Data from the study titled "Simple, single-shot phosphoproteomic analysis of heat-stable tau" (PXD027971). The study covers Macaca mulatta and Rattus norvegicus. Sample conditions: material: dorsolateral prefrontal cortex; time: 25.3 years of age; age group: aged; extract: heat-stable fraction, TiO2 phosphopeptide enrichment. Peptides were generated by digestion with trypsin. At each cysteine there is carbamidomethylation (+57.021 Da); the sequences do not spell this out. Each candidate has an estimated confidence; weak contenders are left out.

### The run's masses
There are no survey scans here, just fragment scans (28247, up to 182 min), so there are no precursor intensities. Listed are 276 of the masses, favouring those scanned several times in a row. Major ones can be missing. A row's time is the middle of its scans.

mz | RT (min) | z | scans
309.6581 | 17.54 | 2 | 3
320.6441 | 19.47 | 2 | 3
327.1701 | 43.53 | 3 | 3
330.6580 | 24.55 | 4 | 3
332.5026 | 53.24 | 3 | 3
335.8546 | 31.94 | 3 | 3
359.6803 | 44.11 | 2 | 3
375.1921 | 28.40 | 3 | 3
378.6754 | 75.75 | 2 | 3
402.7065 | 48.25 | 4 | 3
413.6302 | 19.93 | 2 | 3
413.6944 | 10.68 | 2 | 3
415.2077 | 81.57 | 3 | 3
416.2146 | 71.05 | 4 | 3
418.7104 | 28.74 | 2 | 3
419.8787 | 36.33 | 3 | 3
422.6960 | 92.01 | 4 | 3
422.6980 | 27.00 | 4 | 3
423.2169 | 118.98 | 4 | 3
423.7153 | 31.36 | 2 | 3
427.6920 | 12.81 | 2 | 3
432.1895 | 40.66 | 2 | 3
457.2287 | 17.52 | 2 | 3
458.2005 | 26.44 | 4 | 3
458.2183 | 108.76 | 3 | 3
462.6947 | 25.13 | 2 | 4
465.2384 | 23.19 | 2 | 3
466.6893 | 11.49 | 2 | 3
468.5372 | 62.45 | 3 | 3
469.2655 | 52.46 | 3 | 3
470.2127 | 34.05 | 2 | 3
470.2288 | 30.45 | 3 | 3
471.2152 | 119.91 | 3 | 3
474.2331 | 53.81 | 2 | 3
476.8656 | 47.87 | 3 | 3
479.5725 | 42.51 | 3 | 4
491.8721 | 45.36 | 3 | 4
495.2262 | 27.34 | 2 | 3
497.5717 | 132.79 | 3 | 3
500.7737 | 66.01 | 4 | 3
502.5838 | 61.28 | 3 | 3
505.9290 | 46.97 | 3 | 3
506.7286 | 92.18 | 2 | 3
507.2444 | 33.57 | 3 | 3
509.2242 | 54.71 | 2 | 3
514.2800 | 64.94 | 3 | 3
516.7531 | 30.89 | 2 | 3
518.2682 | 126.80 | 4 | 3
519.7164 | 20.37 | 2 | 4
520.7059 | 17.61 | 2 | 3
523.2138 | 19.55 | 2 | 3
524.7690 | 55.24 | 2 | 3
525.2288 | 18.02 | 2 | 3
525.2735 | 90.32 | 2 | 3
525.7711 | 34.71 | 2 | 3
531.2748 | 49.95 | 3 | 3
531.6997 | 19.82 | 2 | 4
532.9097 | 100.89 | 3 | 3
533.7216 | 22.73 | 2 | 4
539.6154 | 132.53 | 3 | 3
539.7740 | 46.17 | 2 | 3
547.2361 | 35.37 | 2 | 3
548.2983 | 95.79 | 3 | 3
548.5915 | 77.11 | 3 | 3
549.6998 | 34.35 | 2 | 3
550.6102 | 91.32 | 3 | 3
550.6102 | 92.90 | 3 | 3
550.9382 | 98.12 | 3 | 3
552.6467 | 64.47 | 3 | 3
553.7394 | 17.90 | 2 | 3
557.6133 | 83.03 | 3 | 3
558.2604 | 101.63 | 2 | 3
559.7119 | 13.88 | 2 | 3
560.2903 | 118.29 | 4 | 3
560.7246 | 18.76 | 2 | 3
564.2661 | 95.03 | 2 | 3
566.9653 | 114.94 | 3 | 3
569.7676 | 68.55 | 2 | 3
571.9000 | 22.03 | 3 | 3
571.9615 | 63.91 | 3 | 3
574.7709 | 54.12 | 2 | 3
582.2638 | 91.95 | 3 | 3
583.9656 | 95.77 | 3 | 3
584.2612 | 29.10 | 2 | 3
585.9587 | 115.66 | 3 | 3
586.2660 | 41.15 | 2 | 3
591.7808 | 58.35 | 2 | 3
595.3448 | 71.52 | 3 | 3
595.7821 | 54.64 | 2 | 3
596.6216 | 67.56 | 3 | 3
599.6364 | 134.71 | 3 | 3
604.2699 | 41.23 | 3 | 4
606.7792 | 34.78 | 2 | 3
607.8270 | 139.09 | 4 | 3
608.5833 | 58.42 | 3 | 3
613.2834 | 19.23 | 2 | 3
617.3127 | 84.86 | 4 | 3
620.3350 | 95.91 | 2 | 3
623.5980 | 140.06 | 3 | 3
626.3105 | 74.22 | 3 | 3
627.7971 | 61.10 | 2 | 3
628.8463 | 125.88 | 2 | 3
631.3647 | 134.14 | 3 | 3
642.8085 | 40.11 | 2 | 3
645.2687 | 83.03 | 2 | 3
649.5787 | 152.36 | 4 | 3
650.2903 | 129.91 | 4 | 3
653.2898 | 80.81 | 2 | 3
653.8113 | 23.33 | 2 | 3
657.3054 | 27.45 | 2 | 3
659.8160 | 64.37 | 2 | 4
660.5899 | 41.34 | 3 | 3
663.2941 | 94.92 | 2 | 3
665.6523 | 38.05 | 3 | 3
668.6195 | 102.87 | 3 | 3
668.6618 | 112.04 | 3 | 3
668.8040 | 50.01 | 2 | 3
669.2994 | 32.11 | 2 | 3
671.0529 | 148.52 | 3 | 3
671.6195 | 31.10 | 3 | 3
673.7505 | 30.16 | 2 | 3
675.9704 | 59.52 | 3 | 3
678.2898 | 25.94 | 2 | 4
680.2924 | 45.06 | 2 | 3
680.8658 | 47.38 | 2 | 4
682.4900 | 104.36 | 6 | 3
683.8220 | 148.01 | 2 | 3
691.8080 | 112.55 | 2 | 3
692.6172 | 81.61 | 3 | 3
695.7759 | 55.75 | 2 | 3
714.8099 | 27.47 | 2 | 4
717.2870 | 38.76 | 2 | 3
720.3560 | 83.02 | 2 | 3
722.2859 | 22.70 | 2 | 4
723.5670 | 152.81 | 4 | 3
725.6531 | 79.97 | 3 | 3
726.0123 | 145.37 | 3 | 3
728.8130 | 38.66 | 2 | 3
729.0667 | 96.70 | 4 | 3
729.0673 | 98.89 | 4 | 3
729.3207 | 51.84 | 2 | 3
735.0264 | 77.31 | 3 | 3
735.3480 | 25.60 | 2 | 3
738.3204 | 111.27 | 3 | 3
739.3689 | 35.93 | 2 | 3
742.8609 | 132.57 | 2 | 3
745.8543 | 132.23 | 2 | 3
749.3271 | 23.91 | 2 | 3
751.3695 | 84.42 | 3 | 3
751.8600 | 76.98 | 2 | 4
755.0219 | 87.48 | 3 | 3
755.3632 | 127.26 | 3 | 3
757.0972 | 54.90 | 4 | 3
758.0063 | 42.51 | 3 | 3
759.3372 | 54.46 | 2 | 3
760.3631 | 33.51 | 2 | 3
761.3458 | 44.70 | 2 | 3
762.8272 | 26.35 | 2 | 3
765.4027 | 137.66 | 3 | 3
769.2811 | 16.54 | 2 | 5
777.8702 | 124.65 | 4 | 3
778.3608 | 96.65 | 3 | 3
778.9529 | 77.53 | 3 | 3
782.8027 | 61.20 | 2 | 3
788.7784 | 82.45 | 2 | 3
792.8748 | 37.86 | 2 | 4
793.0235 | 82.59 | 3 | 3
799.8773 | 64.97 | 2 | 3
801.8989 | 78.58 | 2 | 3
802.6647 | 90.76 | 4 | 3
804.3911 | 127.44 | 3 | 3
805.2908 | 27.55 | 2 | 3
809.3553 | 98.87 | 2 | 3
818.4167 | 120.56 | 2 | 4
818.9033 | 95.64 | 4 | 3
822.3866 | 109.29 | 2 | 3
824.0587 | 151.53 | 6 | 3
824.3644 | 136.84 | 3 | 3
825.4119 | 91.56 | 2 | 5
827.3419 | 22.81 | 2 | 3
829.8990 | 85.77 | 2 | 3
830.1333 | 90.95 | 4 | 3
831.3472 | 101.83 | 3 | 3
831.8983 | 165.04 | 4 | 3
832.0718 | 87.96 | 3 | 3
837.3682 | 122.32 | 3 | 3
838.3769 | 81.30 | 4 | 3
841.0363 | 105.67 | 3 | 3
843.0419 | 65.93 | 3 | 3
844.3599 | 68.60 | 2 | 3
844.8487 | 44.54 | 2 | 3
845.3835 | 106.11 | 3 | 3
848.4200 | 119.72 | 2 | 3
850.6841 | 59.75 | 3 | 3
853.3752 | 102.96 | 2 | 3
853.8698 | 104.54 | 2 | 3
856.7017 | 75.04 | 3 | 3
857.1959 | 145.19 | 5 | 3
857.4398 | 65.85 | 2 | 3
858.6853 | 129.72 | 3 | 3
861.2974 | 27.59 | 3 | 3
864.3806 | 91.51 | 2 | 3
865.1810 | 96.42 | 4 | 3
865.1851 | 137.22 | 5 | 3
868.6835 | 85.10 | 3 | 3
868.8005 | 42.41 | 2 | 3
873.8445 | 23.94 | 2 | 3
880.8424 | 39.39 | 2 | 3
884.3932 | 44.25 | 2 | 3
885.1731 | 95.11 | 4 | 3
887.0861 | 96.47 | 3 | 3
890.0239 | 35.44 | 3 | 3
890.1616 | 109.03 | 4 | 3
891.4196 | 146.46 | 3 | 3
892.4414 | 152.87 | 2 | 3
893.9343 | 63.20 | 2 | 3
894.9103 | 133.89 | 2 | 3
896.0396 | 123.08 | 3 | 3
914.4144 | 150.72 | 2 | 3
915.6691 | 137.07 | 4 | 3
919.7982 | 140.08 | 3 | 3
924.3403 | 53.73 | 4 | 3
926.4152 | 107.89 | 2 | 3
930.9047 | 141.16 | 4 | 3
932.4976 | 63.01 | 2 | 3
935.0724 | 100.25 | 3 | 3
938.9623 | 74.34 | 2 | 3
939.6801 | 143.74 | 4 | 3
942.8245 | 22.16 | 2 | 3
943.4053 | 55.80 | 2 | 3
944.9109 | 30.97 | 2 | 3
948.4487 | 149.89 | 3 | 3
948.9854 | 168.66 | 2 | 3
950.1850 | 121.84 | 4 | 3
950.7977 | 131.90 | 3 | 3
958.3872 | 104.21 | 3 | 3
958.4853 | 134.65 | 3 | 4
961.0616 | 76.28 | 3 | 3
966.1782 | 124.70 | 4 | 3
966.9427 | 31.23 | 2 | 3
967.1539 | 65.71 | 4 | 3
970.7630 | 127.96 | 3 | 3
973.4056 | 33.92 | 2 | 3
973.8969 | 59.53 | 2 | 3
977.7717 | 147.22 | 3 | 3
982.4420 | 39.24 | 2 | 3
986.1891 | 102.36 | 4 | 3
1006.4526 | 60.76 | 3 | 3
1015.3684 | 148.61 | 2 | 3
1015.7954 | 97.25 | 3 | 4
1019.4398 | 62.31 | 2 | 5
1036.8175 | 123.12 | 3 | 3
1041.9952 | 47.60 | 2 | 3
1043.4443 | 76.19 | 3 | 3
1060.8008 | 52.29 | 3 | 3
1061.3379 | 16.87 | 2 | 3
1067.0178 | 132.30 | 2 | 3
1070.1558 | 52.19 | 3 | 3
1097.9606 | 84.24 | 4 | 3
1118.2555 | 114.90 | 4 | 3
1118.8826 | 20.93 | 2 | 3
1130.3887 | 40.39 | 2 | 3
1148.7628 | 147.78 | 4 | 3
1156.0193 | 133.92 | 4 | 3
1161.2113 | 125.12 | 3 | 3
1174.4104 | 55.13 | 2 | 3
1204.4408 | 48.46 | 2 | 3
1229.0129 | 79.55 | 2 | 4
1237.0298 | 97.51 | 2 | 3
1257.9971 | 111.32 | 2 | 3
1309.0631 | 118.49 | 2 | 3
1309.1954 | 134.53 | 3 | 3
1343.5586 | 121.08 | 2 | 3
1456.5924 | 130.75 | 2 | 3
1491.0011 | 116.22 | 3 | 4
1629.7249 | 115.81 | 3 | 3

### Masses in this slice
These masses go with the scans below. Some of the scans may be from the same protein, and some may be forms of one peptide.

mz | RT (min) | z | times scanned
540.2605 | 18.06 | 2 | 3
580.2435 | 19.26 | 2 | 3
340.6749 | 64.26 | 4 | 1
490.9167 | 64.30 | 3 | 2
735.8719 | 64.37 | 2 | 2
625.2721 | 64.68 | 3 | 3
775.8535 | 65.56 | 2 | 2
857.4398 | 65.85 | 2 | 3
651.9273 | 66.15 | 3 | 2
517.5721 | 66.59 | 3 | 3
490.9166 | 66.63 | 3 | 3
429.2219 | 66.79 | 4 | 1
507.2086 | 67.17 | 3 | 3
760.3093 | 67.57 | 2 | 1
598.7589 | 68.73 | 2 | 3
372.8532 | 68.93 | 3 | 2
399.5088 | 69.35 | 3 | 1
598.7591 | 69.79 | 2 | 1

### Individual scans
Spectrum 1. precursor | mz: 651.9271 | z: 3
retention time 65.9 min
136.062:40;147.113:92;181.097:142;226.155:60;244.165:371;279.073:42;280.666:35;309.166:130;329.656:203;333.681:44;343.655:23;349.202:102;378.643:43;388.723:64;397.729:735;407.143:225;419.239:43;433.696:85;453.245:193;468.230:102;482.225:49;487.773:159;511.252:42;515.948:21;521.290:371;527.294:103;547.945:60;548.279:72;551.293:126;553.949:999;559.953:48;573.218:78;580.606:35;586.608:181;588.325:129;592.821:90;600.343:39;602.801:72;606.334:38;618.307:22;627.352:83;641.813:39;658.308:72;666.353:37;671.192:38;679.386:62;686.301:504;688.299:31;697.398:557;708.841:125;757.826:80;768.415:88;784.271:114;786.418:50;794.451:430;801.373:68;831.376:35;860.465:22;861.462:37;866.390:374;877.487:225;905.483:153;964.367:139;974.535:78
Possible identities:
1. S[Phospho]RT[Phospho]PS[Phospho]LPT[Phospho]PPAREPK - high
From: Microtubule-associated protein tau (MAPT, P57786)
What each peak is: y1 +K = 147.113, y2 +P = 244.165, y5 +ARE = 600.343, y6 +P = 697.398, y6 2+ = 349.202, y7 +P = 794.451, y7 2+ = 397.729, y2-H2O = 226.155, y6-H2O = 679.386, y7-H2O 2+ = 388.723, y8-H3PO4 = 877.487, y9-H3PO4 = 974.535, y9-H3PO4 2+ = 487.773, b3-H3PO4 = 407.143, b5-H3PO4 = 671.192, b6-H3PO4 = 784.271, internal PPARE = 551.293

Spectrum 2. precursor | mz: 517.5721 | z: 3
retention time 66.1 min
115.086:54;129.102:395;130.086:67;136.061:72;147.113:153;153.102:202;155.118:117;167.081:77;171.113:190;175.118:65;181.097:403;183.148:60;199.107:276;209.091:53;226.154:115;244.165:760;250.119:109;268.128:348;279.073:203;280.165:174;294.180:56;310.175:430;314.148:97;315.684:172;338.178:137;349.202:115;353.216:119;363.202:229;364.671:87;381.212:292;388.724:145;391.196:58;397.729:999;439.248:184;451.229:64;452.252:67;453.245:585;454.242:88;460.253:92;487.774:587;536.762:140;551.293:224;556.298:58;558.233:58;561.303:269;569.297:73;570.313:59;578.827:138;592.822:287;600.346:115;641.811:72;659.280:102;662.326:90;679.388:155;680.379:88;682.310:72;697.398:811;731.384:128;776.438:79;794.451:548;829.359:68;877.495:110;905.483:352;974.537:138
Relative to scan 1, this peptide measures about 403.07 Da lighter. The peaks in common include scan 1's y1, y2, y5, y6, y6 2+, y7 and y7 2+.
Possible identities:
1. T[Phospho]PSLPT[Phospho]PPAREPK - fairly high
2. TPS[Phospho]LPT[Phospho]PPAREPK - very low
From: Microtubule-associated protein tau (MAPT, P57786)
What each peak is (first sequence): y1 +K = 147.113, y2 +P = 244.165, y5 +ARE = 600.346, y6 +P = 697.398, y6 2+ = 349.202, y7 +P = 794.451, y7 2+ = 397.729, y9 2+ +PT[Phospho] = 536.762, b2 +T[Phospho]P = 279.073, y1-H2O = 129.102, y1-NH3 = 130.086, y2-H2O = 226.154, y6-H2O = 679.388, y7-H2O = 776.438, y7-H2O 2+ = 388.724, y8-H3PO4 = 877.495, y8-H3PO4 2+ = 439.248, y9-H3PO4 = 974.537, y9-H3PO4 2+ = 487.774, b2-H3PO4 = 181.097, b3-H3PO4 = 268.128, b4-H3PO4 = 381.212, b5-H2O = 558.233, b6-H3PO4 = 659.280, internal PARE = 454.242, internal PPARE = 551.293

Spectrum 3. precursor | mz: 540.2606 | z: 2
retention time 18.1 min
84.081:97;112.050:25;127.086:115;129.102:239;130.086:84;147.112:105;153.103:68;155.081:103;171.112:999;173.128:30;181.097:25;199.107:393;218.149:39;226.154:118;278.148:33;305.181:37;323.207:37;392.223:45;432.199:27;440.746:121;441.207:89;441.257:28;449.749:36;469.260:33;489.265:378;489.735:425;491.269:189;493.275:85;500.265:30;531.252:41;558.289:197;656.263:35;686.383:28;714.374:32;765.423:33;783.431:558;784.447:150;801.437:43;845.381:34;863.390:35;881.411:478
Possible identities:
1. TPPKS[Phospho]PSSAK - fairly high
From: Microtubule-associated protein tau (MAPT, P57786)
What each peak is: y1 +K = 147.112, y2 +A = 218.149, y3 +S = 305.181, y5 +PS = 489.265, y6 +S[Phospho] = 656.263, y8 +PK = 881.411, y8 2+ = 441.207, y9 2+ +P = 489.735, b2 +TP = 199.107, y1-H2O = 129.102, y1-NH3 = 130.086, y6-H3PO4 = 558.289, y7-H3PO4 = 686.383, y8-H3PO4 = 783.431, y8-H3PO4 2+ = 392.223, y8-H2O 2+ = 432.199, y9-H3PO4 2+ = 440.746, b2-H2O = 181.097, b3-H2O = 278.148, b5-H3PO4 = 493.275, a2 = 171.112, precursor-H3PO4 2+ = 491.269, precursor-H2O 2+ = 531.252, internal PK = 226.154, internal PPK = 323.207, immonium K-NH3 = 84.081

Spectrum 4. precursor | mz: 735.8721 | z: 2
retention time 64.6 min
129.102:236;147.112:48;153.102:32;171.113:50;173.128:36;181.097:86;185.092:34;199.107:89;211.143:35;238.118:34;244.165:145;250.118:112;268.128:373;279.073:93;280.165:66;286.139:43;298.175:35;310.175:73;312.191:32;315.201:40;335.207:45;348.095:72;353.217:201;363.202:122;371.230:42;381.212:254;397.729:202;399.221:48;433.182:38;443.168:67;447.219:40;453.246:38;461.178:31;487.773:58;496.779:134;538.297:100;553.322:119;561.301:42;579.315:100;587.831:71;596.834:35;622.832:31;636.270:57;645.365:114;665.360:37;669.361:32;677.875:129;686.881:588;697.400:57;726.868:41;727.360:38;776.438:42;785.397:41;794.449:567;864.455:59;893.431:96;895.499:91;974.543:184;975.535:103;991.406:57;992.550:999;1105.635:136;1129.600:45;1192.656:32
Compared with scan 2, the neutral mass is about 79.96 Da lighter. Recurring here: scan 2's b2, y1, y2, y6, y7 and y7 2+. Moved by the same mass, divided by the ion's charge: scan 2's y9 2+ to 496.779.
Possible identities:
1. T[Phospho]PSLPTPPAREPK - high
From: Microtubule-associated protein tau (MAPT, P57786)
What each peak is: y1 +K = 147.112, y2 +P = 244.165, y6 = 697.400, y7 +P = 794.449, y7 2+ = 397.729, y8 +T = 895.499, y9 +P = 992.550, y9 2+ = 496.779, y10 +L = 1105.635, y10 2+ = 553.322, y11 +S = 1192.656, y11 2+ = 596.834, y12 2+ +P = 645.365, b2 +T[Phospho]P = 279.073, y1-H2O = 129.102, y7-H2O = 776.438, y9-H2O = 974.543, y9-H2O 2+ = 487.773, y11-H2O 2+ = 587.831, b2-H3PO4 = 181.097, b3-H3PO4 = 268.128, b3-H2O = 348.095, b4-H3PO4 = 381.212, b4-H2O = 461.178, b6-H3PO4 = 579.315, b11-H3PO4 = 1129.600, precursor-H3PO4 2+ = 686.881, precursor-H2O 2+ = 726.868, precursor-NH3 2+ = 727.360, internal PT-CO = 171.113, internal PS = 185.092, internal PT = 199.107, internal LP = 211.143, internal PSL-H2O = 280.165, internal PSL = 298.175, internal LPT = 312.191, internal SLPT = 399.221

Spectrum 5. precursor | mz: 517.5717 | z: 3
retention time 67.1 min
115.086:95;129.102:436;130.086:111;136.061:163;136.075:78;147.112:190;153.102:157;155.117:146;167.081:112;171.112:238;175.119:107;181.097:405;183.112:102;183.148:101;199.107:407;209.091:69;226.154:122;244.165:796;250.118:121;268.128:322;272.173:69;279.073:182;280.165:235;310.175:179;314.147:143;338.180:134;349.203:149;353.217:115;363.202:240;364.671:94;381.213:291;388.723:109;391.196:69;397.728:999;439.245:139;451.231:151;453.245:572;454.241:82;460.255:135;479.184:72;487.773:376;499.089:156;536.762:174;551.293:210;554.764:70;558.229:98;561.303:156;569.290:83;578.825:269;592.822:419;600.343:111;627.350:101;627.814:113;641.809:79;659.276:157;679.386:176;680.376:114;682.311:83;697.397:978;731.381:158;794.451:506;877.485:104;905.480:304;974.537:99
Same precursor as scan 2. A modification may sit on another residue here, which would move the fragments between the two sites. Recurring here: that scan's y1, y2, y5, y6, y6 2+, y7, y7 2+ and y9 2+.
Possible identities:
1. TPS[Phospho]LPT[Phospho]PPAREPK - medium
2. T[Phospho]PSLPT[Phospho]PPAREPK - very low
From: Microtubule-associated protein tau (MAPT, P57786)
What each peak is (first sequence): y1 +K = 147.112, y2 +P = 244.165, y5 +ARE = 600.343, y6 +P = 697.397, y6 2+ = 349.203, y7 +P = 794.451, y7 2+ = 397.728, y9 2+ +PT[Phospho] = 536.762, b2 +TP = 199.107, b4 +S[Phospho]L = 479.184, y1-H2O = 129.102, y1-NH3 = 130.086, y2-H2O = 226.154, y6-H2O = 679.386, y6-NH3 = 680.376, y7-H2O 2+ = 388.723, y8-H3PO4 = 877.485, y8-H3PO4 2+ = 439.245, y9-H3PO4 = 974.537, y9-H3PO4 2+ = 487.773, y11-H3PO4 2+ = 627.814, b2-H2O = 181.097, b3-H3PO4 = 268.128, b4-H3PO4 = 381.213, b5-H2O = 558.229, b6-H3PO4 = 659.276, a2 = 171.112, internal PT[Phospho] = 279.073, internal PARE = 454.241, internal PPARE = 551.293

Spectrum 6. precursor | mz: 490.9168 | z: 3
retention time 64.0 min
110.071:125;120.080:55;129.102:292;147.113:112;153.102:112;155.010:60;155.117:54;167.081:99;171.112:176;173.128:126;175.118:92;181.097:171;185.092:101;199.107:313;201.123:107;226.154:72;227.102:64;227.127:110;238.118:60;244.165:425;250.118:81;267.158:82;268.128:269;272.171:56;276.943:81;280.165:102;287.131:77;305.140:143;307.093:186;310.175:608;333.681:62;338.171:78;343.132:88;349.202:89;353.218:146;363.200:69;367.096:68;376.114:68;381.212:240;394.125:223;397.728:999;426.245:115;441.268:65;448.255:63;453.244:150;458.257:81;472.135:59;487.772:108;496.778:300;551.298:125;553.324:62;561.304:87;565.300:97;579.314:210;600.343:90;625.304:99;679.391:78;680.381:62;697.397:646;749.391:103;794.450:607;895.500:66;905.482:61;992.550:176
The same neutral mass as scan 4, at another charge. Shared peaks include that scan's y2, y6, y7, y7 2+, y8, y9, y9 2+ and y10 2+.
Possible identities:
1. T[Phospho]PSLPTPPAREPK - medium
2. TPS[Phospho]LPTPPAREPK - very low
From: Microtubule-associated protein tau (MAPT, P57786)
What each peak is (first sequence): y1 +K = 147.113, y2 +P = 244.165, y5 +ARE = 600.343, y6 +P = 697.397, y6 2+ = 349.202, y7 +P = 794.450, y7 2+ = 397.728, y8 +T = 895.500, y8 2+ = 448.255, y9 +P = 992.550, y9 2+ = 496.778, y10 2+ +L = 553.324, y1-H2O = 129.102, y2-H2O = 226.154, y6-H2O = 679.391, y9-H2O 2+ = 487.772, b2-H3PO4 = 181.097, b3-H3PO4 = 268.128, b4-H3PO4 = 381.212, b6-H3PO4 = 579.314, b11-H3PO4 2+ = 565.300, precursor-H3PO4 3+ = 458.257, internal PS-H2O = 167.081, internal PT-CO = 171.112, internal SL-CO = 173.128, internal PS = 185.092, internal PT = 199.107, internal SL = 201.123, internal EP = 227.102

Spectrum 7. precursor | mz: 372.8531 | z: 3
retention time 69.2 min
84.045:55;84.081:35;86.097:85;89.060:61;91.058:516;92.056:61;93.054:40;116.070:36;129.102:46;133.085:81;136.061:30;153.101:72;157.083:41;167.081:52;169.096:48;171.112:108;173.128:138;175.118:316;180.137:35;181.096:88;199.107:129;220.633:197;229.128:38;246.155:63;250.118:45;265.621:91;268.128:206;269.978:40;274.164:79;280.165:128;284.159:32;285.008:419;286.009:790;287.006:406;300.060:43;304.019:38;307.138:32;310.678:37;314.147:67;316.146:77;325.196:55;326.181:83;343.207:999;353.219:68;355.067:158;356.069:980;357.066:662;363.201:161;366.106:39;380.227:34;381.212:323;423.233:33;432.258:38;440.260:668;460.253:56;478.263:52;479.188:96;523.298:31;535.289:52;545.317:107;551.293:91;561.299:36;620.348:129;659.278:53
Against scan 4, the neutral mass is about 354.19 Da lighter. Moved by the same mass, divided by the ion's charge: that scan's y6 to 343.207 (y3 here), y7 to 440.260 (y4 here), y7 2+ to 220.633 (y4 2+ here).
Possible identities:
1. TPS[Phospho]LPTPPAR - low
2. T[Phospho]PSLPTPPAR - low
From: Microtubule-associated protein tau (MAPT, P57786)
What each peak is (first sequence): y1 +R = 175.118, y2 +A = 246.155, y3 +P = 343.207, y4 +P = 440.260, y4 2+ = 220.633, b2 +TP = 199.107, b3 +S[Phospho] = 366.106, b4 +L = 479.188, y2-NH3 = 229.128, y3-H2O = 325.196, y3-NH3 = 326.181, y4-NH3 = 423.233, y5-H2O = 523.298, y6-H2O = 620.348, y6-H2O 2+ = 310.678, b2-H2O = 181.096, b3-H3PO4 = 268.128, b4-H3PO4 = 381.212, b5-H3PO4 = 478.263, b6-H2O = 659.278, a2 = 171.112, immonium L/I = 86.097

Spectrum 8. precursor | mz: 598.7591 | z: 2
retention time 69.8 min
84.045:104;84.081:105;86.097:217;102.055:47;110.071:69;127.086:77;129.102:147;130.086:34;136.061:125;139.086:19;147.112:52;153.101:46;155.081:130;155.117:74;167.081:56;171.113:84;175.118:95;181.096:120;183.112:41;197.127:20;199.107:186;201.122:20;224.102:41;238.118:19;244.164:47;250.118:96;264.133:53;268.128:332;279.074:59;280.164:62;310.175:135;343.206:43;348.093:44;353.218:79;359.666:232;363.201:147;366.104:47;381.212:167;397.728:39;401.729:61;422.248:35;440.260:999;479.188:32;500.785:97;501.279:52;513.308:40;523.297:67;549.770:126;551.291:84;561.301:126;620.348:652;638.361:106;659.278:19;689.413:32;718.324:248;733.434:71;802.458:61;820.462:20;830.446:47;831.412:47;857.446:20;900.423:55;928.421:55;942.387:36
Compared with scan 4, the neutral mass is about 274.23 Da lighter. Recurring here: that scan's b2. Shifted by that mass, divided by the ion's charge: scan 4's y9 to 718.324 (y6 here), y9 2+ to 359.666 (y6 2+ here), y10 to 831.412 (y7 here).
Possible identities:
1. T[Phospho]PSLPT[Phospho]PPAR - fairly high
2. TPS[Phospho]LPT[Phospho]PPAR - very low
From: Microtubule-associated protein tau (MAPT, P57786)
What each peak is (first sequence): y1 +R = 175.118, y3 +PA = 343.206, y4 +P = 440.260, y6 +PT[Phospho] = 718.324, y6 2+ = 359.666, y7 +L = 831.412, b2 +T[Phospho]P = 279.074, b3 +S = 366.104, b4 +L = 479.188, y4-H2O = 422.248, y5-H3PO4 = 523.297, y6-H3PO4 = 620.348, y7-H3PO4 = 733.434, y8-H3PO4 = 820.462, y8-H2O = 900.423, b2-H3PO4 = 181.096, b3-H3PO4 = 268.128, b3-H2O = 348.093, b4-H3PO4 = 381.212, b6-H3PO4 = 659.278, precursor-H3PO4 2+ = 549.770, internal SL-H2O = 183.112, internal SL = 201.122, immonium L/I = 86.097

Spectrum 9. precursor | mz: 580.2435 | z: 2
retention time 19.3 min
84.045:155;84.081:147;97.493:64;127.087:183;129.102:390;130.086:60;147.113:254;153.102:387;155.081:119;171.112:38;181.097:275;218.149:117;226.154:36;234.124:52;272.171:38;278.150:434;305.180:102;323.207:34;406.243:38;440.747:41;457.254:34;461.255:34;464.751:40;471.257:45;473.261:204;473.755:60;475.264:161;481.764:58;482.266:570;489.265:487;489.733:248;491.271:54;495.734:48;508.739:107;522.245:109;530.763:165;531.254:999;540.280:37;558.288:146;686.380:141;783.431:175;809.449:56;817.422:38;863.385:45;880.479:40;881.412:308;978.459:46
Relative to scan 3, the neutral mass is about 79.97 Da heavier. Shared peaks include that scan's y1, y2, y3, y5, y8 and y9 2+.
Possible identities:
1. T[Phospho]PPKS[Phospho]PSSAK - high
From: Microtubule-associated protein tau (MAPT, P57786)
What each peak is: y1 +K = 147.113, y2 +A = 218.149, y3 +S = 305.180, y5 +PS = 489.265, y8 +PKS[Phospho] = 881.412, y9 +P = 978.459, y9 2+ = 489.733, y1-H2O = 129.102, y1-NH3 = 130.086, y5-H2O = 471.257, y6-H3PO4 = 558.288, y7-H3PO4 = 686.380, y8-H3PO4 = 783.431, y9-H3PO4 = 880.479, y9-H3PO4 2+ = 440.747, b2-H3PO4 = 181.097, b3-H3PO4 = 278.150, b4-H3PO4 = 406.243, precursor-H3PO4 2+ = 531.254, internal PK = 226.154, internal PPK = 323.207, immonium K-NH3 = 84.081

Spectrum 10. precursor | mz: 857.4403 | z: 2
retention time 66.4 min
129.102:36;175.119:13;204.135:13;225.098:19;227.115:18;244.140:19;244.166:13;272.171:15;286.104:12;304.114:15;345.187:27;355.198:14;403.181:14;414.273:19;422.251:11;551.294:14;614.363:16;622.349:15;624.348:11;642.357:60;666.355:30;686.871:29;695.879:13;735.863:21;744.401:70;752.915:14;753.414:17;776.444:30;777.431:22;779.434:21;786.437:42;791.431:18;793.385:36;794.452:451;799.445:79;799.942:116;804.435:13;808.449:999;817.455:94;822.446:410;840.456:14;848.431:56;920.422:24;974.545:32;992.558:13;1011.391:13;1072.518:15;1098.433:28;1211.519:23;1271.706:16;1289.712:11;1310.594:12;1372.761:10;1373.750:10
Possible identities:
1. SRTPSLPT[Phospho]PPAREPK - fairly high
From: Microtubule-associated protein tau (MAPT, P57786)
What each peak is: y2 +PK = 244.166, y7 = 794.452, y9 +PT[Phospho] = 1072.518, b2 +SR = 244.140, b3 +T = 345.187, b6 +PSL = 642.357, b8 +PT[Phospho] = 920.422, b13 2+ = 735.863, y1-H2O = 129.102, y3-H2O = 355.198, y7-H2O = 776.444, y7-NH3 = 777.431, y9-H3PO4 = 974.545, y12-H3PO4 = 1271.706, y13-H3PO4 = 1372.761, b2-NH3 = 227.115, b6-H2O = 624.348, b8-H3PO4 = 822.446, b12-H3PO4 2+ = 622.349, b13-H3PO4 2+ = 686.871, a6 = 614.363, precursor-H3PO4 2+ = 808.449, precursor-H2O 2+ = 848.431, internal PPAR = 422.251, internal PPARE = 551.294

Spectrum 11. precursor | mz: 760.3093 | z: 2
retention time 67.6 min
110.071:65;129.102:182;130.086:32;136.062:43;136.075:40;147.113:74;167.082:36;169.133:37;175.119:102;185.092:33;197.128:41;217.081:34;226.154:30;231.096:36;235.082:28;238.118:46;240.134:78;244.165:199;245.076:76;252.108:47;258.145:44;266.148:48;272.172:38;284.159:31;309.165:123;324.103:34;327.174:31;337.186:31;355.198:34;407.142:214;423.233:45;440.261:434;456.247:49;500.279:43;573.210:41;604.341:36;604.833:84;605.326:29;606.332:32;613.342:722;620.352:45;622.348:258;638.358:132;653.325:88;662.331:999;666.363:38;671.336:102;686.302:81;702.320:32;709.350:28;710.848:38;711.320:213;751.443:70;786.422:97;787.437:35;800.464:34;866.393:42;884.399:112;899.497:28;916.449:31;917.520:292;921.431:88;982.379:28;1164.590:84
Possible identities:
1. S[Phospho]RT[Phospho]PS[Phospho]LPTPPAR - high
From: Microtubule-associated protein tau (MAPT, P57786)
What each peak is: y1 +R = 175.119, y4 +PPA = 440.261, y6 +PT = 638.358, y7 +L = 751.443, b2 +S[Phospho]R = 324.103, y4-NH3 = 423.233, y6-H2O = 620.352, y9-H3PO4 = 917.520, b3-H3PO4 = 407.142, b8-H3PO4 = 982.379, precursor-H3PO4 2+ = 711.320, internal PPA = 266.148

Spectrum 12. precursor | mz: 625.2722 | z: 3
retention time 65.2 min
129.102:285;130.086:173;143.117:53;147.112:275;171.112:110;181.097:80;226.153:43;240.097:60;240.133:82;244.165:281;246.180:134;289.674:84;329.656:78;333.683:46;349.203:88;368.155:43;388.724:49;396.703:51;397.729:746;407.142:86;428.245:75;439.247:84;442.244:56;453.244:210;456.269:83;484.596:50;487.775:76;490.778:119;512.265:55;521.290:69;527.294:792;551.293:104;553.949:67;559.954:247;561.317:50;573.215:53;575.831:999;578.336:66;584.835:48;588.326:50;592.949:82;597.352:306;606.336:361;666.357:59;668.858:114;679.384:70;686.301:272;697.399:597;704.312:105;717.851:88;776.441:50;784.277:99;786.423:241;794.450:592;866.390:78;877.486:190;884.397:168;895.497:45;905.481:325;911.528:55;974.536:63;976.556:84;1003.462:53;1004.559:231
Compared with scan 1, the neutral mass is about 79.96 Da lighter. Recurring here: that scan's y1, y2, y6, y6 2+, y7 and y7 2+.
Possible identities:
1. S[Phospho]RT[Phospho]PSLPT[Phospho]PPAREPK - fairly high
2. S[Phospho]RTPS[Phospho]LPT[Phospho]PPAREPK - very low
From: Microtubule-associated protein tau (MAPT, P57786)
What each peak is (first sequence): y1 +K = 147.112, y2 +P = 244.165, y6 = 697.399, y6 2+ = 349.203, y7 +P = 794.450, y7 2+ = 397.729, y1-H2O = 129.102, y1-NH3 = 130.086, y2-H2O = 226.153, y6-H2O = 679.384, y7-H2O = 776.441, y7-H2O 2+ = 388.724, y8-H3PO4 = 877.486, y8-H3PO4 2+ = 439.247, y9-H3PO4 = 974.536, y9-H3PO4 2+ = 487.775, b3-H3PO4 = 407.142, b6-H3PO4 = 704.312, b6-H2O = 784.277, internal PPARE = 551.293

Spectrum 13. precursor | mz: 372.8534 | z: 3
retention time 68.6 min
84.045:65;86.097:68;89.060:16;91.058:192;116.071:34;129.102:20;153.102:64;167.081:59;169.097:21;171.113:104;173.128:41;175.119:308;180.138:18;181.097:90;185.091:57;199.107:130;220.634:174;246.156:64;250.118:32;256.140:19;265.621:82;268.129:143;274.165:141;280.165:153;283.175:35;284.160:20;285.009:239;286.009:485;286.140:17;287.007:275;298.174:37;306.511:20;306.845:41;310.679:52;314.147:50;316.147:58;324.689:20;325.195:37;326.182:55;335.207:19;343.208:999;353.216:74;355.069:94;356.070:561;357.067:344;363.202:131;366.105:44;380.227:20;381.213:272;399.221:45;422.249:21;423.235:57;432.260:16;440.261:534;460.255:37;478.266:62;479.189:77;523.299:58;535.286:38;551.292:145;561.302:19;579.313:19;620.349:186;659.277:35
Against scan 8, the neutral mass is about 79.97 Da lighter. Shared peaks include scan 8's y1, y3 and y4. Moved by the same mass: that scan's b2 to 199.107, b3 to 286.140, b4 to 399.221.
Possible identities:
1. TPSLPT[Phospho]PPAR - medium
2. T[Phospho]PSLPTPPAR - very low
3. TPS[Phospho]LPTPPAR - very low
From: Microtubule-associated protein tau (MAPT, P57786)
What each peak is (first sequence): y1 +R = 175.119, y2 +A = 246.156, y3 +P = 343.208, y4 +P = 440.261, y4 2+ = 220.634, b2 +TP = 199.107, b3 +S = 286.140, b4 +L = 399.221, y3-H2O = 325.195, y3-NH3 = 326.182, y4-H2O = 422.249, y4-NH3 = 423.235, y5-H3PO4 = 523.299, y6-H3PO4 = 620.349, y6-H3PO4 2+ = 310.679, b2-H2O = 181.097, b3-H2O = 268.129, b4-H2O = 381.213, b5-H2O = 478.266, b6-H3PO4 = 579.313, b6-H2O = 659.277, a2 = 171.113, internal PS-H2O = 167.081, internal PA = 169.097, internal PS = 185.091, internal PSL-H2O = 280.165, internal PSL = 298.174, internal SLPT[Phospho] = 479.189, immonium L/I = 86.097

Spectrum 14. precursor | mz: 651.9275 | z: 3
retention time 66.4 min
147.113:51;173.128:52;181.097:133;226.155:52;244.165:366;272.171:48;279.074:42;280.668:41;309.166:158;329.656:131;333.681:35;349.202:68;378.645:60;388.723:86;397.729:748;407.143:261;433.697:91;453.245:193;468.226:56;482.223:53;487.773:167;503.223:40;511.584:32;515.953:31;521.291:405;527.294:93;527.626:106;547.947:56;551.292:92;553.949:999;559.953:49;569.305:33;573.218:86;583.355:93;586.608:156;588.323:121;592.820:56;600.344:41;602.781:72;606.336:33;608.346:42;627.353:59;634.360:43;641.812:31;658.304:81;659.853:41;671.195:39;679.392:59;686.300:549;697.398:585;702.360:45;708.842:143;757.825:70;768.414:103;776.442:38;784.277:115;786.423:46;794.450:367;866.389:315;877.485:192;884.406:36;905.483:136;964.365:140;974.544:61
The same precursor as scan 1. The peaks in common include scan 1's y1, y2, y5, y6, y6 2+, y7 and y7 2+.
Possible identities:
1. S[Phospho]RT[Phospho]PS[Phospho]LPT[Phospho]PPAREPK - high
From: Microtubule-associated protein tau (MAPT, P57786)
What each peak is: y1 +K = 147.113, y2 +P = 244.165, y5 +ARE = 600.344, y6 +P = 697.398, y6 2+ = 349.202, y7 +P = 794.450, y7 2+ = 397.729, y2-H2O = 226.155, y6-H2O = 679.392, y7-H2O = 776.442, y7-H2O 2+ = 388.723, y8-H3PO4 = 877.485, y9-H3PO4 = 974.544, y9-H3PO4 2+ = 487.773, b3-H3PO4 = 407.143, b5-H3PO4 = 671.195, b6-H3PO4 = 784.277, internal PPARE = 551.292

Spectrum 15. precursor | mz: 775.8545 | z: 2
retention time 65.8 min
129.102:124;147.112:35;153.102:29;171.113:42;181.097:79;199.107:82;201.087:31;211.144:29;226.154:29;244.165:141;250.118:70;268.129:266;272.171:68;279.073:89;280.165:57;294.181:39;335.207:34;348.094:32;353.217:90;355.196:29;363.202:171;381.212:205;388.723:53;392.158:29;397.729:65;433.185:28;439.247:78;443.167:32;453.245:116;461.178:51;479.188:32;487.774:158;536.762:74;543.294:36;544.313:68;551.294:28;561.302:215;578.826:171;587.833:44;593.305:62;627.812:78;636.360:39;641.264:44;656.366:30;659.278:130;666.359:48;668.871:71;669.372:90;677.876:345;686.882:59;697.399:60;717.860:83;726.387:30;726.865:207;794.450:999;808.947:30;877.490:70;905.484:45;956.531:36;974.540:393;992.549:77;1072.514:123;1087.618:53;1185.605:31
The same neutral mass as scan 2, in a different charge state and at about the same time. Recurring here: scan 2's b2, y1, y2, y6, y7, y7 2+ and y9 2+.
Possible identities:
1. T[Phospho]PSLPT[Phospho]PPAREPK - fairly high
2. TPS[Phospho]LPT[Phospho]PPAREPK - very low
From: Microtubule-associated protein tau (MAPT, P57786)
What each peak is (first sequence): y1 +K = 147.112, y2 +P = 244.165, y6 = 697.399, y7 +P = 794.450, y7 2+ = 397.729, y9 +PT[Phospho] = 1072.514, y9 2+ = 536.762, y10 +L = 1185.605, y10 2+ = 593.305, b2 +T[Phospho]P = 279.073, b4 +SL = 479.188, y1-H2O = 129.102, y2-H2O = 226.154, y3-H2O = 355.196, y7-H2O 2+ = 388.723, y8-H3PO4 = 877.490, y8-H3PO4 2+ = 439.247, y9-H3PO4 = 974.540, y9-H3PO4 2+ = 487.774, y10-H3PO4 = 1087.618, y10-H3PO4 2+ = 544.313, y11-H3PO4 2+ = 587.833, y11-H2O 2+ = 627.812, y12-H3PO4 2+ = 636.360, b2-H3PO4 = 181.097, b3-H3PO4 = 268.129, b3-H2O = 348.094, b4-H3PO4 = 381.212, b4-H2O = 461.178, b6-H3PO4 = 659.278, precursor-H3PO4 2+ = 726.865, internal LP = 211.144, internal LPT[Phospho] = 392.158, internal PPARE = 551.294

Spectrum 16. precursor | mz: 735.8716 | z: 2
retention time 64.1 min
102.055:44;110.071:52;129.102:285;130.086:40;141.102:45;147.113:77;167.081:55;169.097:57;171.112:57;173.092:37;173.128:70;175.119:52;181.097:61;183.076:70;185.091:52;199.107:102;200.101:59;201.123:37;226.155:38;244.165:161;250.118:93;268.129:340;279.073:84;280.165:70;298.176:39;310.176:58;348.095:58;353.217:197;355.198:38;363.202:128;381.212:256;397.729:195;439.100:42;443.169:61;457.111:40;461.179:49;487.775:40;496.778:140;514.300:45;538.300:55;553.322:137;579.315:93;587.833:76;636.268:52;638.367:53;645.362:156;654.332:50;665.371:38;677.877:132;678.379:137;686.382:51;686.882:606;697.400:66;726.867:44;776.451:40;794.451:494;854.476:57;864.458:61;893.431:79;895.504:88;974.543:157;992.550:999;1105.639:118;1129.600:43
The same precursor as scan 4. Shared peaks include that scan's y7, y7 2+, y8, y9, y9 2+, y10, y10 2+ and y12 2+.
Possible identities:
1. T[Phospho]PSLPTPPAREPK - medium
2. TPS[Phospho]LPTPPAREPK - very low
From: Microtubule-associated protein tau (MAPT, P57786)
What each peak is (first sequence): y1 +K = 147.113, y2 +P = 244.165, y6 = 697.400, y7 +P = 794.451, y7 2+ = 397.729, y8 +T = 895.504, y9 +P = 992.550, y9 2+ = 496.778, y10 +L = 1105.639, y10 2+ = 553.322, y12 2+ +PS = 645.362, b2 +T[Phospho]P = 279.073, y1-H2O = 129.102, y1-NH3 = 130.086, y2-H2O = 226.155, y3-H2O = 355.198, y9-H2O = 974.543, y9-H2O 2+ = 487.775, y11-H2O 2+ = 587.833, b2-H3PO4 = 181.097, b3-H3PO4 = 268.129, b3-H2O = 348.095, b4-H3PO4 = 381.212, b4-H2O = 461.179, b6-H3PO4 = 579.315, b11-H3PO4 = 1129.600, precursor-H3PO4 2+ = 686.882, precursor-H2O 2+ = 726.867, internal PA-CO = 141.102, internal PS-H2O = 167.081, internal PA = 169.097, internal PT-CO = 171.112, internal SL-CO = 173.128, internal PS = 185.091, internal PT = 199.107, internal SL = 201.123, internal PSL-H2O = 280.165, internal PSL = 298.176, immonium E = 102.055

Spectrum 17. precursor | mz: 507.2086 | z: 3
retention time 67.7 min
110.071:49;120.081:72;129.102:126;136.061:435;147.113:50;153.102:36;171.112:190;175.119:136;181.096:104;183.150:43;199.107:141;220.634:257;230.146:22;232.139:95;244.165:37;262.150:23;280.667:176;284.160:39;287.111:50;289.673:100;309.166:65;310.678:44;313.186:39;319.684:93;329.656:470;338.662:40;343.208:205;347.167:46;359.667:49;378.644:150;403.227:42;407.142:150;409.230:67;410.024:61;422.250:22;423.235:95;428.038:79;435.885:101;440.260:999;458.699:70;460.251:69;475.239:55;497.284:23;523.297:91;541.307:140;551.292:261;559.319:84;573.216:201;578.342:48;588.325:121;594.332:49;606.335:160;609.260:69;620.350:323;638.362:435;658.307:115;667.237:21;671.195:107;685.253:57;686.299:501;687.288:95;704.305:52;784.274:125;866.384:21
Same neutral mass as scan 11, in a different charge state and at about the same time. Shared peaks include that scan's y1, y4 and y6.
Possible identities:
1. S[Phospho]RT[Phospho]PS[Phospho]LPTPPAR - fairly high
From: Microtubule-associated protein tau (MAPT, P57786)
What each peak is: y1 +R = 175.119, y3 +PA = 343.208, y4 +P = 440.260, y4 2+ = 220.634, y5 +T = 541.307, y6 +P = 638.362, y6 2+ = 319.684, y4-H2O = 422.250, y4-NH3 = 423.235, y5-H2O = 523.297, y5-H2O 2+ = 262.150, y6-H2O = 620.350, y6-H2O 2+ = 310.678, b3-H3PO4 = 407.142, b5-H3PO4 = 671.195, b6-H3PO4 = 784.274

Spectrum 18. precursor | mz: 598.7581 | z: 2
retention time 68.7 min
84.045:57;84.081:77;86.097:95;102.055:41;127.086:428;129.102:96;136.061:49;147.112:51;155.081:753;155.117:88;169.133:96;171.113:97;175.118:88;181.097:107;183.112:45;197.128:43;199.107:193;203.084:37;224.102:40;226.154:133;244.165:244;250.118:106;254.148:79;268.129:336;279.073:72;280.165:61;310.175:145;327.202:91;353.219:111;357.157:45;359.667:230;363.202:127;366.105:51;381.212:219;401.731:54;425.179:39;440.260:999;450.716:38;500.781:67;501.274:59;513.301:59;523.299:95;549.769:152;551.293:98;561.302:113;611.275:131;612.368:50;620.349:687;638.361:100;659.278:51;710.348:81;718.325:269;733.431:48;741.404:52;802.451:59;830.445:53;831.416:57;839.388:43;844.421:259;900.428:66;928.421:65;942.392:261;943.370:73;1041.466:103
The same precursor as scan 8. A modification may sit on another residue here, which would move the fragments between the two sites. The peaks in common include that scan's b3, y1, y4, y6, y6 2+ and y7.
Possible identities:
1. TPS[Phospho]LPT[Phospho]PPAR - medium
2. T[Phospho]PSLPT[Phospho]PPAR - very low
From: Microtubule-associated protein tau (MAPT, P57786)
What each peak is (first sequence): y1 +R = 175.118, y4 +PPA = 440.260, y6 +PT[Phospho] = 718.325, y6 2+ = 359.667, y7 +L = 831.416, b2 +TP = 199.107, b3 +S[Phospho] = 366.105, y5-H3PO4 = 523.299, y6-H3PO4 = 620.349, y7-H3PO4 = 733.431, y8-H3PO4 = 900.428, y8-H3PO4 2+ = 450.716, b2-H2O = 181.097, b3-H3PO4 = 268.129, b4-H3PO4 = 381.212, b6-H3PO4 = 659.278, a2 = 171.113, precursor-H3PO4 2+ = 549.769, internal PT[Phospho] = 279.073, immonium L/I = 86.097

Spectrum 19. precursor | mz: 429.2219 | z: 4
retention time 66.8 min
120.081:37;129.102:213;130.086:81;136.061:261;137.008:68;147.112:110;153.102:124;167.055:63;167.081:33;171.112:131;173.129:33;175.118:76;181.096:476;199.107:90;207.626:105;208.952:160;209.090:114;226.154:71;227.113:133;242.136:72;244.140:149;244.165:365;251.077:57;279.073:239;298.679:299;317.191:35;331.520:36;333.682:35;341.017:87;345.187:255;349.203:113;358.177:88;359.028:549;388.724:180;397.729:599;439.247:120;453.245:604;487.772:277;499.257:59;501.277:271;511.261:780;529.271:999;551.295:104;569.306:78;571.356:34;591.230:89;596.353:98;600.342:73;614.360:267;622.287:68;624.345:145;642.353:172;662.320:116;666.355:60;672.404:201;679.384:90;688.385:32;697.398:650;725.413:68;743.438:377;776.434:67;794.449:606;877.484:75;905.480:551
Same neutral mass as scan 10, at another charge and at about the same time. Shared peaks include scan 10's b2, b3, b6, y2 and y7.
Possible identities:
1. SRTPSLPT[Phospho]PPAREPK - high
From: Microtubule-associated protein tau (MAPT, P57786)
What each peak is: y1 +K = 147.112, y2 +P = 244.165, y5 +ARE = 600.342, y6 +P = 697.398, y6 2+ = 349.203, y7 +P = 794.449, y7 2+ = 397.729, y9 3+ +PT[Phospho] = 358.177, b2 +SR = 244.140, b3 +T = 345.187, b5 +PS = 529.271, b6 +L = 642.353, y1-H2O = 129.102, y1-NH3 = 130.086, y2-H2O = 226.154, y6-H2O = 679.384, y7-H2O = 776.434, y7-H2O 2+ = 388.724, y8-H3PO4 = 877.484, y8-H3PO4 2+ = 439.247, y9-H3PO4 2+ = 487.772, b2-NH3 = 227.113, b5-H2O = 511.261, b6-H2O = 624.345, a3 = 317.191, a5 = 501.277, a6 = 614.360, internal TP-CO = 171.112, internal TP-H2O = 181.096, internal TP = 199.107, internal PT[Phospho]-CO = 251.077, internal PT[Phospho] = 279.073, internal PPARE = 551.295

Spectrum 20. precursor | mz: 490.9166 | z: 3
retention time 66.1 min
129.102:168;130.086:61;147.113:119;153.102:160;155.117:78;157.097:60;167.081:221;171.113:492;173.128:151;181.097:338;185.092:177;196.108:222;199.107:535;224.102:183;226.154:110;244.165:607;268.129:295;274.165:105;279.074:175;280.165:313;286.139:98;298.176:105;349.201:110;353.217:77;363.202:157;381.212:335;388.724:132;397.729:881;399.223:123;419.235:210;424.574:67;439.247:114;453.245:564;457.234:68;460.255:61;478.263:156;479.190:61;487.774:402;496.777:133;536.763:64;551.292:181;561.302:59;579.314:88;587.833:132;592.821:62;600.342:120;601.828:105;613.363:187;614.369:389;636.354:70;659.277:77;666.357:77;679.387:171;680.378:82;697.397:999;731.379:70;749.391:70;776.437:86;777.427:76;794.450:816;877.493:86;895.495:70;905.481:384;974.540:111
The same neutral mass as scan 4, in a different charge state. A modification may sit on another residue here, which would move the fragments between the two sites. Recurring here: that scan's y1, y2, y6, y7 and y7 2+.
Possible identities:
1. TPSLPT[Phospho]PPAREPK - high
From: Microtubule-associated protein tau (MAPT, P57786)
What each peak is: y1 +K = 147.113, y2 +P = 244.165, y5 +ARE = 600.342, y6 +P = 697.397, y6 2+ = 349.201, y7 +P = 794.450, y7 2+ = 397.729, y9 2+ +PT[Phospho] = 536.763, y12 3+ +PSL = 457.234, b2 +TP = 199.107, b3 +S = 286.139, b4 +L = 399.223, y1-H2O = 129.102, y1-NH3 = 130.086, y2-H2O = 226.154, y6-H2O = 679.387, y7-H2O = 776.437, y7-NH3 = 777.427, y7-H2O 2+ = 388.724, y8-H3PO4 = 877.493, y8-H3PO4 2+ = 439.247, y9-H3PO4 = 974.540, y9-H3PO4 2+ = 487.774, y11-H3PO4 2+ = 587.833, y12-H3PO4 2+ = 636.354, b2-H2O = 181.097, b3-H2O = 268.129, b4-H2O = 381.212, b5-H2O = 478.263, b6-H3PO4 = 579.314, b6-H2O = 659.277, a2 = 171.113, internal PS-CO = 157.097, internal PS-H2O = 167.081, internal PS = 185.092, internal PT[Phospho] = 279.074, internal PSL-H2O = 280.165, internal PSL = 298.176, internal SLPT[Phospho] = 479.190, internal PPARE = 551.292

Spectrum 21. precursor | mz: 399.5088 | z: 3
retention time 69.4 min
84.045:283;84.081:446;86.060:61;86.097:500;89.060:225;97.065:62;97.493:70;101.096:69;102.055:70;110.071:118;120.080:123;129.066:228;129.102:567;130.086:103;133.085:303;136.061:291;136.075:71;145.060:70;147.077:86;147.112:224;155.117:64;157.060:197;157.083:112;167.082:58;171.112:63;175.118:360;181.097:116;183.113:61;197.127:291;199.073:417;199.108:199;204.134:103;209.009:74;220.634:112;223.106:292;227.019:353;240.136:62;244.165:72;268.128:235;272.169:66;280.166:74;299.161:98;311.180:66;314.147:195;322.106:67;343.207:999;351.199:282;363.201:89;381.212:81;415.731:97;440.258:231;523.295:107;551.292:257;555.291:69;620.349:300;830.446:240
Same neutral mass as scan 8, in a different charge state and at about the same time. A modification may sit on another residue here, which would move the fragments between the two sites. The peaks in common include scan 8's y1, y3 and y4.
Possible identities:
1. TPS[Phospho]LPT[Phospho]PPAR - medium
2. T[Phospho]PSLPT[Phospho]PPAR - very low
From: Microtubule-associated protein tau (MAPT, P57786)
What each peak is (first sequence): y1 +R = 175.118, y3 +PA = 343.207, y4 +P = 440.258, y4 2+ = 220.634, b2 +TP = 199.108, y5-H3PO4 = 523.295, y6-H3PO4 = 620.349, b2-H2O = 181.097, b3-H3PO4 = 268.128, b4-H3PO4 = 381.212, a2 = 171.112, immonium L/I = 86.097

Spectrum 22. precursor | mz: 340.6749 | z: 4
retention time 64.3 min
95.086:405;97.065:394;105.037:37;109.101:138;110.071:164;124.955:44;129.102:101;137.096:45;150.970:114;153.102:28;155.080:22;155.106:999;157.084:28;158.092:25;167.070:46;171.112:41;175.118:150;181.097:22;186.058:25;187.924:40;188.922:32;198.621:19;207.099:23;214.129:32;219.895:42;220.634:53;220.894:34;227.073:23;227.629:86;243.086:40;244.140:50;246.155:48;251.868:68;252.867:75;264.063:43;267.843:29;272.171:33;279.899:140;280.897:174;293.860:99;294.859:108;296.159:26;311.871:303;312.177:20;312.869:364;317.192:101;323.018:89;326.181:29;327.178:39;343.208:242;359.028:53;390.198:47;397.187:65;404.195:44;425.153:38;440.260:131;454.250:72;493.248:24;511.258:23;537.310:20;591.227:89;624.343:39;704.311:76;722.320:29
Relative to scan 17, the neutral mass is about 159.93 Da lighter. The peaks in common include scan 17's y1, y3, y4 and y4 2+.
Possible identities:
1. SRT[Phospho]PSLPTPPAR - fairly high
From: Microtubule-associated protein tau (MAPT, P57786)
What each peak is: y1 +R = 175.118, y2 +A = 246.155, y3 +P = 343.208, y4 +P = 440.260, y4 2+ = 220.634, b2 +SR = 244.140, b3 +T[Phospho] = 425.153, b6 +PSL = 722.320, y1-NH3 = 158.092, y3-NH3 = 326.181, b3-H3PO4 = 327.178, b5-H3PO4 = 511.258, b5-H2O = 591.227, b6-H3PO4 = 624.343, b6-H2O = 704.311

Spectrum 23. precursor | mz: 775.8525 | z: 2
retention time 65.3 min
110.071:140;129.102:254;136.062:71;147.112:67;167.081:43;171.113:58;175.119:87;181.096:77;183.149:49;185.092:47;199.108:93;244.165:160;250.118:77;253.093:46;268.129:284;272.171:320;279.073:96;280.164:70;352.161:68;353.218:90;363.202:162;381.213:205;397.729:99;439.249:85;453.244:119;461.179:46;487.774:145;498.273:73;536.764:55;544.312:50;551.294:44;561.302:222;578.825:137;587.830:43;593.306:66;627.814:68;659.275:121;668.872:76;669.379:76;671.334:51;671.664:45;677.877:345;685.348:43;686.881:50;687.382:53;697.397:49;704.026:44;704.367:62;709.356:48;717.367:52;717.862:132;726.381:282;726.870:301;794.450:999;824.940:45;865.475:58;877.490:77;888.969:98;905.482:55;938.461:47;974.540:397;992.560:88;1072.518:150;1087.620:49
Same precursor as scan 15. Shared peaks include that scan's y1, y2, y6, y7, y7 2+, y9, y9 2+ and y10 2+.
Possible identities:
1. T[Phospho]PSLPT[Phospho]PPAREPK - fairly high
2. TPS[Phospho]LPT[Phospho]PPAREPK - very low
From: Microtubule-associated protein tau (MAPT, P57786)
What each peak is (first sequence): y1 +K = 147.112, y2 +P = 244.165, y6 = 697.397, y7 +P = 794.450, y7 2+ = 397.729, y9 +PT[Phospho] = 1072.518, y9 2+ = 536.764, y10 2+ +L = 593.306, y12 2+ +PS = 685.348, b2 +T[Phospho]P = 279.073, y1-H2O = 129.102, y8-H3PO4 = 877.490, y8-H3PO4 2+ = 439.249, y9-H3PO4 = 974.540, y9-H3PO4 2+ = 487.774, y10-H3PO4 = 1087.620, y10-H3PO4 2+ = 544.312, y11-H3PO4 2+ = 587.830, y11-H2O 2+ = 627.814, b2-H3PO4 = 181.096, b3-H3PO4 = 268.129, b4-H3PO4 = 381.213, b4-H2O = 461.179, b6-H3PO4 = 659.275, precursor-H3PO4 2+ = 726.870, internal PS-H2O = 167.081, internal PS = 185.092, internal PPARE = 551.294

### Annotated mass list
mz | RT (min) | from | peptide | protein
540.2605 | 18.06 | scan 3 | TPPKS[Phospho]PSSAK | MAPT
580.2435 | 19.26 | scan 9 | T[Phospho]PPKS[Phospho]PSSAK | MAPT
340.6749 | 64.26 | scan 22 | SRT[Phospho]PSLPTPPAR | MAPT
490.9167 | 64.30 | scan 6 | T[Phospho]PSLPTPPAREPK (site uncertain) | MAPT
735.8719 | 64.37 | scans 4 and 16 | T[Phospho]PSLPTPPAREPK | MAPT
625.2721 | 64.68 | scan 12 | S[Phospho]RT[Phospho]PSLPT[Phospho]PPAREPK (site uncertain) | MAPT
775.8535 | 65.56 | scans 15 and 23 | T[Phospho]PSLPT[Phospho]PPAREPK (site uncertain) | MAPT
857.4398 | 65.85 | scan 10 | SRTPSLPT[Phospho]PPAREPK | MAPT
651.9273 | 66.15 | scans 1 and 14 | S[Phospho]RT[Phospho]PS[Phospho]LPT[Phospho]PPAREPK | MAPT
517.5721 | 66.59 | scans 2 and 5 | T[Phospho]PSLPT[Phospho]PPAREPK (site uncertain) | MAPT
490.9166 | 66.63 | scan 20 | TPSLPT[Phospho]PPAREPK | MAPT
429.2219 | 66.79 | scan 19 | SRTPSLPT[Phospho]PPAREPK | MAPT
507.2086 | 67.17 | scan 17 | S[Phospho]RT[Phospho]PS[Phospho]LPTPPAR | MAPT
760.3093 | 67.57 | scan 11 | S[Phospho]RT[Phospho]PS[Phospho]LPTPPAR | MAPT
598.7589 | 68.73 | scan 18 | TPS[Phospho]LPT[Phospho]PPAR (site uncertain) | MAPT
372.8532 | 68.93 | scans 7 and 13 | TPSLPT[Phospho]PPAR (site uncertain) | MAPT
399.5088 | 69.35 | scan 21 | TPS[Phospho]LPT[Phospho]PPAR (site uncertain) | MAPT
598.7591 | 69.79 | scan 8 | T[Phospho]PSLPT[Phospho]PPAR (site uncertain) | MAPT

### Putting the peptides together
- Scans 1, 2, 3, 4, 5, 6, 7, 8, 9, 10, 11, 12, 13, 14, 15, 16, 17, 18, 19, 20, 21, 22 and 23: 5 peptides of Microtubule-associated protein tau (MAPT, P57786). These scans cover residues 228-242 and 249-258 of its 459 residues.